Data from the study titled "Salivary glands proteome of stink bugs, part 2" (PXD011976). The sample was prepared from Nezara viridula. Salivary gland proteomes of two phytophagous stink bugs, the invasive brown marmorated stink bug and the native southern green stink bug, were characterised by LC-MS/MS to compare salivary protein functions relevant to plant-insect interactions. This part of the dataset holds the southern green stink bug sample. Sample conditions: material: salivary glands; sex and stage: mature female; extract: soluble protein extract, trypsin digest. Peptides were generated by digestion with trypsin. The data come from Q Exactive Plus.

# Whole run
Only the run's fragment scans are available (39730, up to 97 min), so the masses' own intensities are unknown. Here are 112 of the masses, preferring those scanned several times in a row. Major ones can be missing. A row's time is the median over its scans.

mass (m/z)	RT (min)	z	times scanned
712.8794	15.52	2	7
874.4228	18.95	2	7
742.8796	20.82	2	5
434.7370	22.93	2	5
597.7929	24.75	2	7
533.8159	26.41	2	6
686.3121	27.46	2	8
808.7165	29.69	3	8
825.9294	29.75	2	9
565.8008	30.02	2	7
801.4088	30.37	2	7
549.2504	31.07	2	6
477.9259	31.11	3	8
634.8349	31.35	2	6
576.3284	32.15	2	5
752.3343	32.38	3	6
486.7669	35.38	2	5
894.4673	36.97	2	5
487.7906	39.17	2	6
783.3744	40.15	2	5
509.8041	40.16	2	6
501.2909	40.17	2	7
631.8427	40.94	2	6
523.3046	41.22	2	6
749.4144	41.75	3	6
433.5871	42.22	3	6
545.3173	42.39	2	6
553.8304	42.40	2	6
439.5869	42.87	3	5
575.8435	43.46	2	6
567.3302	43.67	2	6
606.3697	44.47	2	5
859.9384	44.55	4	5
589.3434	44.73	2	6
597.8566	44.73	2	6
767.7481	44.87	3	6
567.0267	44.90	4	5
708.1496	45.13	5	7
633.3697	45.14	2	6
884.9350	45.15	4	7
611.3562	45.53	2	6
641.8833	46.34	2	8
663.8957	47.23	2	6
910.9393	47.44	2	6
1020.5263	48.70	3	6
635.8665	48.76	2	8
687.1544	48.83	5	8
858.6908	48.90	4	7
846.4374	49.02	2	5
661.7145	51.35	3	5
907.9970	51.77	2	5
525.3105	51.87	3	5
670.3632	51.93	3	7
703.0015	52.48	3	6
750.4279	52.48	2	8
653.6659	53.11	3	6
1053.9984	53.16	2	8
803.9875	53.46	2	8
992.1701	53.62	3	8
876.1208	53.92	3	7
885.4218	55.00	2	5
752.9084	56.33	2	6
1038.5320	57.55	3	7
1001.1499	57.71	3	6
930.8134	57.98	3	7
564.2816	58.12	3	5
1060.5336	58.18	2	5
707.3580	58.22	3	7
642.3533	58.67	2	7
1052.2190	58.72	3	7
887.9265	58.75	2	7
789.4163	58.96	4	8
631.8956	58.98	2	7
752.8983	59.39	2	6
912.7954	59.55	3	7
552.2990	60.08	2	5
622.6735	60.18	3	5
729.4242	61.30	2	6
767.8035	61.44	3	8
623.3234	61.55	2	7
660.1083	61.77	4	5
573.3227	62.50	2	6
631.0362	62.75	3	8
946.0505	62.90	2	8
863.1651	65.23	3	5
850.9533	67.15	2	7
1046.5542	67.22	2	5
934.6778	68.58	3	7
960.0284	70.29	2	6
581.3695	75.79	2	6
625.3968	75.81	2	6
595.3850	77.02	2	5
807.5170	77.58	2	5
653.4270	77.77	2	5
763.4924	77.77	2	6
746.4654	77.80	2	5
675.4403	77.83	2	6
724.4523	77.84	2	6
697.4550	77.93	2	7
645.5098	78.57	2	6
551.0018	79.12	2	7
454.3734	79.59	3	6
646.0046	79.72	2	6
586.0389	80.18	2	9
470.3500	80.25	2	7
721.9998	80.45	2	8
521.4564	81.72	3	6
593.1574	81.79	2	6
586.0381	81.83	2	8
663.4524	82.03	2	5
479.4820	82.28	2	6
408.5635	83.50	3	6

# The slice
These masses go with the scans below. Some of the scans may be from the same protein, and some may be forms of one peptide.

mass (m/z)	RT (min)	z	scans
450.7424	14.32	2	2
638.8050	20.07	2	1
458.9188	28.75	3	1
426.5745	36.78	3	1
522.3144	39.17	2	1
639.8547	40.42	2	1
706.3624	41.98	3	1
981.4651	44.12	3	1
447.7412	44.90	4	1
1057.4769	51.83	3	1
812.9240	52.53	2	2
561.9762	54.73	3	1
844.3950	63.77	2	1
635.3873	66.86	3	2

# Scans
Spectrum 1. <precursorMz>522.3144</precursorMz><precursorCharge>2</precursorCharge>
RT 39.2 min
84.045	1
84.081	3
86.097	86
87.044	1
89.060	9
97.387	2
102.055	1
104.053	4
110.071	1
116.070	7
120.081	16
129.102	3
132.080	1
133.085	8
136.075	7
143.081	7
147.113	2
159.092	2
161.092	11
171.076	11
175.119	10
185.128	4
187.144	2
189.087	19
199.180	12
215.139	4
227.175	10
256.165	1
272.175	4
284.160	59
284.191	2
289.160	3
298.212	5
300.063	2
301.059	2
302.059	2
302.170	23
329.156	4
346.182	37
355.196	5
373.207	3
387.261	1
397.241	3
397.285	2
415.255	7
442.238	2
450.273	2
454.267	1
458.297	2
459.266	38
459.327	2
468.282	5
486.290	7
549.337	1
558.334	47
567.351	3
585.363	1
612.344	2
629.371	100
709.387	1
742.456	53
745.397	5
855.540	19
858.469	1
Annotated peaks: y1 175.119, y2 289.160, y3 346.182, y4 459.266, y5 558.334, y6 629.371, y7 742.456, y8 855.540, b2 189.087, b3 302.170, b4 415.255, b5 486.290, b6 585.363, y3-NH3 329.156, y4-NH3 442.238, y6-NH3 612.344, b2-H2O 171.076, b3-H2O 284.160, b4-H2O 397.241, b5-H2O 468.282, b6-H2O 567.351, a2 161.092, a4 387.261, a5 458.297, internal LA 185.128, internal TL-CO 187.144, internal LL-CO 199.180, internal TL 215.139, internal LL 227.175, internal LLA 298.212, Imm-L/I 86.097
Candidate: STLLAVLGNR
Match confidence: firm, 99%
From: ATP-binding cassette sub-family F member 2 (NEZAVI_LOCUS5389, A0A9P0EA75)

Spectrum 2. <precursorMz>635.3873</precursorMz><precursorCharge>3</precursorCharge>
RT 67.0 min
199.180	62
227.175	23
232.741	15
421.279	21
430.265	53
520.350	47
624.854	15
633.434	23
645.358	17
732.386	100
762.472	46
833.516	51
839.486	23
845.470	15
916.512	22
Annotated peaks: y4 430.265, y6 645.358, y7 732.386, y8 845.470, y9 916.512, y16^2 839.486, b2 227.175, b4 421.279, a2 199.180, internal PPILV 520.350, internal PPILVI 633.434
Candidate: LLPPILVIEALSNTPSVK
Match confidence: good, 90%
From: Vacuolar protein sorting-associated protein 11 homolog (NEZAVI_LOCUS15757, A0A9P0MZJ2)

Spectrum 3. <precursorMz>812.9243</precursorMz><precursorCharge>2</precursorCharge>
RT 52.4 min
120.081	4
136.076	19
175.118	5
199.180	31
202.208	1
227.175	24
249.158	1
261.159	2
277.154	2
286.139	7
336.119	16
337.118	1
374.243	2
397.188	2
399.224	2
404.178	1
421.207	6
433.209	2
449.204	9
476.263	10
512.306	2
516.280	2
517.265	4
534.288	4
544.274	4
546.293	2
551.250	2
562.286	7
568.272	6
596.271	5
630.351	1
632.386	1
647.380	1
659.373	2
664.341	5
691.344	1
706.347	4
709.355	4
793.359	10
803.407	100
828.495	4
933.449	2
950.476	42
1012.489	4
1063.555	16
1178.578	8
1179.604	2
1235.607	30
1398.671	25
Annotated peaks: y1 175.118, y4 476.263, y7 803.407, y8 950.476, y9 1063.555, y10 1178.578, y11 1235.607, y12 1398.671, b2 227.175, b5 562.286, y8-NH3 933.449, b5-H2O 544.274, a2 199.180, a5 534.288, internal LY-CO 249.158, internal LF 261.159, internal LY 277.154, internal GDL 286.139, internal YGD 336.119, internal GDLF 433.209, internal LYGD 449.204, Imm-F 120.081, Imm-Y 136.076
Candidate: LLYGDLFPTEGMIR
Match confidence: firm, 99%
From: ATP-binding cassette sub-family F member 2 (NEZAVI_LOCUS5389, A0A9P0EA75)
Likely also present: VLDALFPC(cam)VQGGTTAIPGAFGC(cam)GK, 3+, precursor 812.74. Ions: b4 399.224, b5 512.306, b6 659.373, y8 793.359

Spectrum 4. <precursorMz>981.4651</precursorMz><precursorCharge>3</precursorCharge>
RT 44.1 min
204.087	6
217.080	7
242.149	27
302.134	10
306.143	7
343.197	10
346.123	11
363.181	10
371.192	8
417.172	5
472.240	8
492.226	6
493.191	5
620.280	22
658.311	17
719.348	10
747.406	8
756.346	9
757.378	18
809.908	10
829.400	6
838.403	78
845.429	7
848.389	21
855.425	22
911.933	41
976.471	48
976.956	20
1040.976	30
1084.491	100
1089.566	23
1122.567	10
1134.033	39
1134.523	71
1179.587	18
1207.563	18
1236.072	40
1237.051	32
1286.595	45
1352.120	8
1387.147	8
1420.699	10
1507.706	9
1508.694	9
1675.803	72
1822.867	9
Annotated peaks: y3 363.181, y4 492.226, y5 620.280, y6 719.348, y7 848.389, y9 1089.566, y13 1507.706, y15 1675.803, y15^2 838.403, y16 1822.867, y16^2 911.933, y18^2 1040.976, y19^2 1084.491, y20^2 1134.033, y21^2 1207.563, y22^2 1236.072, y23^2 1286.595, b3 242.149, b4 371.192, b5 472.240, y5-NH3^2 302.134, y15-H2O^2 829.400, b7-H2O 658.311, b8-H2O 757.378, a4 343.197, internal SE 217.080, internal TGF 306.143, internal SEE 346.123, internal SEEF 493.191
Candidate: GLAETGFVSEEFPASSEDIKEVQEGMR
Match confidence: firm, 99%
From: BSD domain-containing protein (NEZAVI_LOCUS10835, A0A9P0HH41)

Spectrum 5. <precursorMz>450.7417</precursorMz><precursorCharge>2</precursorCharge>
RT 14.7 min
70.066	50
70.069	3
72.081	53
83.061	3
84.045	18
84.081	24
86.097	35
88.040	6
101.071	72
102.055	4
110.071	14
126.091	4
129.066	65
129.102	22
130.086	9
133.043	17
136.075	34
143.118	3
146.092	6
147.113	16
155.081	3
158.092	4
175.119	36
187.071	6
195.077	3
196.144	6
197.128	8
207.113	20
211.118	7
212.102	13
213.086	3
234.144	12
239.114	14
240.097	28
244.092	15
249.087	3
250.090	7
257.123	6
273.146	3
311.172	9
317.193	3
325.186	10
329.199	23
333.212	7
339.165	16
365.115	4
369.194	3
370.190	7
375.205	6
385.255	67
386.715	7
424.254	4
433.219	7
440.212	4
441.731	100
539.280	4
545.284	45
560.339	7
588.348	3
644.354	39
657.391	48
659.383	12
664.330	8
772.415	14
Annotated peaks: y1 175.119, y3 385.255, y4 545.284, y4^2 273.146, y5 644.354, y6 772.415, y6^2 386.715, b2 257.123, y1-NH3 158.092, b2-H2O 239.114, b2-NH3 240.097, b3-NH3 339.165, a1 101.071, precursor-H2O^2 441.731, Imm-P 70.066, Imm-V 72.081, Imm-Q-NH3 84.045, Imm-L/I 86.097, Imm-C(cam) 133.043
Candidate: QQVC(cam)PIR
Match confidence: firm, 99%
From: ATP-binding cassette sub-family F member 2 (NEZAVI_LOCUS5389, A0A9P0EA75)

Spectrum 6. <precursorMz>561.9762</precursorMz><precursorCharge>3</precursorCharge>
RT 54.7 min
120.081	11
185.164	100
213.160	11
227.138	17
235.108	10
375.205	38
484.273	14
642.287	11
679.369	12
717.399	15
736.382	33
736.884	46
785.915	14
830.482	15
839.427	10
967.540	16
Annotated peaks: y3 375.205, y6 717.399, y7 830.482, y12^2 736.382, y13^2 785.915, b2 213.160, b8 967.540, b8^2 484.273, a2 185.164, Imm-F 120.081, y12^2 isotope 736.884
Candidate: LVDFLEHLIQTPMK
Match confidence: good, 90%
From: Vacuolar protein sorting-associated protein 11 homolog (NEZAVI_LOCUS15757, A0A9P0MZJ2)

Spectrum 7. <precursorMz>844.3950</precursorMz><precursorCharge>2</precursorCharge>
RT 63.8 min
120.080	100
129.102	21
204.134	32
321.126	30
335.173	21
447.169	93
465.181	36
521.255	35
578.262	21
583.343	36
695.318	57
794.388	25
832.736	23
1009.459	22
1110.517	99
Annotated peaks: y2 204.134, y3 335.173, y4 521.255, y6 695.318, y7 794.388, y9 1009.459, y10 1110.517, b2 321.126, b4 465.181, b5 578.262, y1-H2O 129.102, b4-H2O 447.169, Imm-F 120.080
Candidate: (ac)-MFSGLTSQVSSWMGK
Match confidence: firm, 99%
From: BSD domain-containing protein (NEZAVI_LOCUS10835, A0A9P0HH41)

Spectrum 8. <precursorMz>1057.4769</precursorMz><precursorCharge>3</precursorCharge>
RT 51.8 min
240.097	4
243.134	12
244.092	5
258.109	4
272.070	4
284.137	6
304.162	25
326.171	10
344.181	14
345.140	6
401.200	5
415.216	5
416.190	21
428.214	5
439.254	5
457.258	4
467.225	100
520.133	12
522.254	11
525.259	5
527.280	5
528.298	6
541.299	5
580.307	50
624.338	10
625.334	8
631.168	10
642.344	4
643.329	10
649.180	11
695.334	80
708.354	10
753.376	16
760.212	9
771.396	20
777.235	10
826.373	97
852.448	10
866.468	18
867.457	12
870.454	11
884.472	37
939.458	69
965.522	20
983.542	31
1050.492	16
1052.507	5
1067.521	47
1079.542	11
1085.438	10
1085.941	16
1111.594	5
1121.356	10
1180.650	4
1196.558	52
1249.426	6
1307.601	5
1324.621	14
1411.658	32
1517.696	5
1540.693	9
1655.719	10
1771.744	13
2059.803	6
Annotated peaks: y2 304.162, y3 467.225, y4 580.307, y5 695.334, y6 826.373, y7 939.458, y8 1067.521, y9 1196.558, y10 1324.621, y11 1411.658, y12 1540.693, y13 1655.719, y16 2059.803, b2 243.134, b3 344.181, b5 528.298, b6 643.329, b8 884.472, b9 983.542, b10 1111.594, y8-NH3 1050.492, y8-H2O^2 525.259, y10-NH3 1307.601, y17-H2O^2 1085.438, b3-H2O 326.171, b4-H2O 439.254, b7-H2O 753.376, b8-H2O 866.468, b9-H2O 965.522, internal QE-H2O 240.097, internal DQ 244.092, internal QE 258.109, internal ESQ 345.140, internal TLAD 401.200, internal ETLA 415.216, internal LADQ 428.214, internal C(cam)EDD 520.133, y17-H2O^2 isotope 1085.941
Candidate: LETLADQLVQC(cam)EDDESQEQLMDIYER
Match confidence: firm, 99%
From: ATP-binding cassette sub-family F member 2 (NEZAVI_LOCUS5389, A0A9P0EA75)

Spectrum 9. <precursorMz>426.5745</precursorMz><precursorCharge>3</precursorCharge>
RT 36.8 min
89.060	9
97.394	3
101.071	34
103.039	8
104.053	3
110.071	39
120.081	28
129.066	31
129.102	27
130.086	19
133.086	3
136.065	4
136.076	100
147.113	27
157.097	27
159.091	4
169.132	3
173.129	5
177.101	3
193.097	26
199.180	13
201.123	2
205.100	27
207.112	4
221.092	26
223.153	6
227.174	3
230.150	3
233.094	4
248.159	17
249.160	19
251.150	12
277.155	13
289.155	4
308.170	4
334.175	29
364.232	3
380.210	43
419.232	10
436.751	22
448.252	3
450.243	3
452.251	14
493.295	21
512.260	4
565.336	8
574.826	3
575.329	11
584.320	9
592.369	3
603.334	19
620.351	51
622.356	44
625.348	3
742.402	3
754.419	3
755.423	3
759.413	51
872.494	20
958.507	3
Annotated peaks: y1 147.113, y2 248.159, y4 452.251, y5 565.336, y6 622.356, y7 759.413, y7^2 380.210, y8 872.494, y8^2 436.751, y9^2 493.295, y10^2 574.826, y11^2 603.334, b2 129.066, y1-H2O 129.102, y1-NH3 130.086, y2-H2O 230.150, a2 101.071, internal GY-CO 193.097, internal LL-CO 199.180, internal GY 221.092, internal LH-CO 223.153, internal LL 227.174, internal YL-CO 249.160, internal LH 251.150, internal YL 277.155, internal LHG 308.170, internal GYL 334.175, internal LLH 364.232, Imm-H 110.071, Imm-F 120.081, Imm-Y 136.076, y10^2 isotope 575.329
Candidate: AGYLLHGLGFTK isolated at M+1
Match confidence: firm, 99%
From: ATP-binding cassette sub-family F member 2 (NEZAVI_LOCUS5389, A0A9P0EA75)

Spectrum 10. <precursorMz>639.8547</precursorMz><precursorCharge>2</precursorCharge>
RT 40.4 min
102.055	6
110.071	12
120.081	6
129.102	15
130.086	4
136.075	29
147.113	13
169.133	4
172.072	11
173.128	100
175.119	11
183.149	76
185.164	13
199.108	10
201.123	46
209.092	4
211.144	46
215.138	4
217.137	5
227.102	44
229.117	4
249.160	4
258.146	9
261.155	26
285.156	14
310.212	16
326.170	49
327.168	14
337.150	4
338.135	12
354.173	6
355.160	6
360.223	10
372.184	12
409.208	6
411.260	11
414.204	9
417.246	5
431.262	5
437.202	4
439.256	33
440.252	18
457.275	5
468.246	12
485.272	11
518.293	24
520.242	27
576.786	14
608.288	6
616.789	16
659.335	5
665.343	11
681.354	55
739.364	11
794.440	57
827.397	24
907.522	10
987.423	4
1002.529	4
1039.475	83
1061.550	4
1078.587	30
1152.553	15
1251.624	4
Annotated peaks: y1 147.113, y2 261.155, y3 360.223, y4 431.262, y5 518.293, y6 681.354, y7 794.440, y8 907.522, y10 1078.587, b2 201.123, b3 258.146, b4 372.184, b5 485.272, y1-H2O 129.102, y1-NH3 130.086, b4-H2O 354.173, b4-NH3 355.160, b5-NH3 468.246, a2 173.128, a5 457.275, internal GN 172.072, internal LGN 285.156, Imm-Y 136.075
Candidate: SLGNLLYSAVNK
Match confidence: firm, 99%
From: BSD domain-containing protein (NEZAVI_LOCUS10835, A0A9P0HH41)

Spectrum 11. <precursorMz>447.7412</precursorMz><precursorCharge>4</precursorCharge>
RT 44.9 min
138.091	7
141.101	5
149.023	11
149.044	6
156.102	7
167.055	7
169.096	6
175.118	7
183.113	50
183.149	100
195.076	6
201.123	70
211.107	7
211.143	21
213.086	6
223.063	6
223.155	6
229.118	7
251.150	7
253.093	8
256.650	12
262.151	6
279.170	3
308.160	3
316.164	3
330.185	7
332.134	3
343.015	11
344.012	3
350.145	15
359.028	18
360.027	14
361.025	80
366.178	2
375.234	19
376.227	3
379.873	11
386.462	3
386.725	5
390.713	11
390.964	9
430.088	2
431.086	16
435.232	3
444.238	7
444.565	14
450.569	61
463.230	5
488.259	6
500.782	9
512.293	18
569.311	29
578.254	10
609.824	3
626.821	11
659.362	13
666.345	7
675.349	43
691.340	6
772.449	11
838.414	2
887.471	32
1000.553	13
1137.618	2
Annotated peaks: y1 175.118, y2 262.151, y3 375.234, y4 512.293, y4^2 256.650, y5 659.362, y5^2 330.185, y6 772.449, y6^2 386.725, y7 887.471, y7^2 444.238, y8 1000.553, y8^2 500.782, y9 1137.618, y9^2 569.311, y9^3 379.873, y10^2 626.821, y11^2 675.349, y11^3 450.569, y12^3 488.259, y13^4 390.713, b2 229.118, y7-H2O^2 435.232, y11-H2O^2 666.345, b2-H2O 211.107, b3-H2O 308.160, a2 201.123, internal PI-CO 183.149, internal PI 211.143, internal PD 213.086, internal HI-CO 223.155, internal HI 251.150, internal DH 253.093, internal PDH 350.145, internal DHI 366.178, internal IPDH 463.230, internal PDHID 578.254, internal PDHIDI 691.340, y13^4 isotope 390.964
Candidate: EVPIPDHIDIFHLSR
Match confidence: firm, 99%
From: ATP-binding cassette sub-family F member 2 (NEZAVI_LOCUS5389, A0A9P0EA75)

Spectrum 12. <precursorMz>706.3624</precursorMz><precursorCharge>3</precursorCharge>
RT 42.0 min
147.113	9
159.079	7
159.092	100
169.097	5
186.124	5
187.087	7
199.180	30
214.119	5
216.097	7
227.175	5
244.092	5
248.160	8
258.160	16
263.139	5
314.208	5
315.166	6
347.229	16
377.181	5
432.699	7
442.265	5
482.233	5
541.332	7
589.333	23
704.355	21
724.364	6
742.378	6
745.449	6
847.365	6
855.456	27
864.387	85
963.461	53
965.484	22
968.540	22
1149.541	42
Annotated peaks: y1 147.113, y2 248.160, y3 347.229, y6 589.333, y7 704.355, y8 864.387, y8^2 432.699, y9 963.461, y9^2 482.233, y10 1149.541, b2 227.175, b3 314.208, b4 442.265, b5 541.332, b8 855.456, b9 968.540, y8-NH3 847.365, a2 199.180, internal SQ 216.097, internal DQ 244.092, internal SQV 315.166, Imm-W 159.092
Candidate: LISQVADQIWVC(cam)DNGAVTK
Match confidence: firm, 99%
From: ATP-binding cassette sub-family F member 2 (NEZAVI_LOCUS5389, A0A9P0EA75)

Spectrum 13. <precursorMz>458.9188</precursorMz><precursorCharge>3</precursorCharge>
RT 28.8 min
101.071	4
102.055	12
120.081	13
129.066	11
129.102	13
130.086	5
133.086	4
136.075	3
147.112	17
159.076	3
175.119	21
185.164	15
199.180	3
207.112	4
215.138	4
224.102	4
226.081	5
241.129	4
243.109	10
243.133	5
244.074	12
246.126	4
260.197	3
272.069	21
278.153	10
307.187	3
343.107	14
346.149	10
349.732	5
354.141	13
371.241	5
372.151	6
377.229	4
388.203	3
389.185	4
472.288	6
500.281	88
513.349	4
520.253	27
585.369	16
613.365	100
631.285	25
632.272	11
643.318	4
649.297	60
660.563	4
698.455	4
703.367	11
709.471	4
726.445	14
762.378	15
Annotated peaks: y1 147.112, y2 278.153, y4 520.253, y5 649.297, y6 762.378, b3 371.241, b4 500.281, b5 613.365, b5^2 307.187, b6 726.445, y1-H2O 129.102, y1-NH3 130.086, y3-H2O 388.203, y3-NH3 389.185, y5-H2O 631.285, y5-NH3 632.272, b2-NH3 241.129, a4 472.288, a5 585.369, a6 698.455, internal LE-CO 215.138, internal NQ 243.109, internal LE 243.133, internal ENQ-H2O 354.141, internal ENQ 372.151, Imm-Q 101.071, Imm-E 102.055
Candidate: TRLELLENQMK
Match confidence: firm, 99%
From: ATP-binding cassette sub-family F member 2 (NEZAVI_LOCUS5389, A0A9P0EA75)

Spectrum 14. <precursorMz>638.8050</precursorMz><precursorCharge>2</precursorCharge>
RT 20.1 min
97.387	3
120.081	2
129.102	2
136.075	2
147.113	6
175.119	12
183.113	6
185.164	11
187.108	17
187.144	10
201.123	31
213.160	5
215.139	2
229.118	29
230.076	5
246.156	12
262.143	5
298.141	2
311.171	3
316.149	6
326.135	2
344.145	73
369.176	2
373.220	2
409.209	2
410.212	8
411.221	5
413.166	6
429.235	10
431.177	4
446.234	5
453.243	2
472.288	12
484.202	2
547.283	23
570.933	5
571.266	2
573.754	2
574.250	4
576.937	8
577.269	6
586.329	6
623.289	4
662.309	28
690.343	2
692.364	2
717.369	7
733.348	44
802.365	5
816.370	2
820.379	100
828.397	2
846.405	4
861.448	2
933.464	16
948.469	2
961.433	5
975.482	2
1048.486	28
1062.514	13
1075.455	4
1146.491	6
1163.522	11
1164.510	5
Annotated peaks: y1 175.119, y2 246.156, y4 446.234, y5 547.283, y6 662.309, y7 733.348, y8 820.379, y9 933.464, y10 1048.486, y11 1163.522, b2 229.118, b3 344.145, y8-H2O 802.365, y11-NH3 1146.491, y11-NH3^2 573.754, b3-H2O 326.135, a2 201.123, a3 316.149, internal DDLS 431.177
Candidate: LDDLSADTAEAR
Match confidence: firm, 99%
From: ATP-binding cassette sub-family F member 2 (NEZAVI_LOCUS5389, A0A9P0EA75)

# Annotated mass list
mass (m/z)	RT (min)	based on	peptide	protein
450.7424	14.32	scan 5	QQVC(cam)PIR	ATP-binding cassette sub-family F member 2 (A0A9P0EA75)
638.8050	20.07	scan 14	LDDLSADTAEAR	ATP-binding cassette sub-family F member 2 (A0A9P0EA75)
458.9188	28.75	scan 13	TRLELLENQMK	ATP-binding cassette sub-family F member 2 (A0A9P0EA75)
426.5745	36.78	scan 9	AGYLLHGLGFTK isolated at M+1	ATP-binding cassette sub-family F member 2 (A0A9P0EA75)
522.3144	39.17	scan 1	STLLAVLGNR	ATP-binding cassette sub-family F member 2 (A0A9P0EA75)
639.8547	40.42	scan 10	SLGNLLYSAVNK	BSD domain-containing protein (A0A9P0HH41)
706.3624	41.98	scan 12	LISQVADQIWVC(cam)DNGAVTK	ATP-binding cassette sub-family F member 2 (A0A9P0EA75)
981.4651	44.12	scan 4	GLAETGFVSEEFPASSEDIKEVQEGMR	BSD domain-containing protein (A0A9P0HH41)
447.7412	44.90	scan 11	EVPIPDHIDIFHLSR	ATP-binding cassette sub-family F member 2 (A0A9P0EA75)
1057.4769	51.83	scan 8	LETLADQLVQC(cam)EDDESQEQLMDIYER	ATP-binding cassette sub-family F member 2 (A0A9P0EA75)
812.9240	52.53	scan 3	LLYGDLFPTEGMIR	ATP-binding cassette sub-family F member 2 (A0A9P0EA75)
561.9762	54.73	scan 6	LVDFLEHLIQTPMK	Vacuolar protein sorting-associated protein 11 homolog (A0A9P0MZJ2)
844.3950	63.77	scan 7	(ac)-MFSGLTSQVSSWMGK	BSD domain-containing protein (A0A9P0HH41)
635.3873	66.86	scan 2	LLPPILVIEALSNTPSVK	Vacuolar protein sorting-associated protein 11 homolog (A0A9P0MZJ2)

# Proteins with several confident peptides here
- Scans 1, 3, 5, 8, 9, 11, 12, 13 and 14: 9 peptides of ATP-binding cassette sub-family F member 2 (NEZAVI_LOCUS5389, A0A9P0EA75). These scans cover residues 132-156, 179-228, 325-335, 451-464, 518-524 and 584-602 of its 624 residues.
- Scans 2 and 6: 2 peptides of Vacuolar protein sorting-associated protein 11 homolog (NEZAVI_LOCUS15757, A0A9P0MZJ2). These scans cover residues 597-610 and 739-756 of its 1040 residues.
- Scans 4, 7 and 10: 3 peptides of BSD domain-containing protein (NEZAVI_LOCUS10835, A0A9P0HH41). These scans cover residues 1-15, 143-154 and 312-338 of its 384 residues.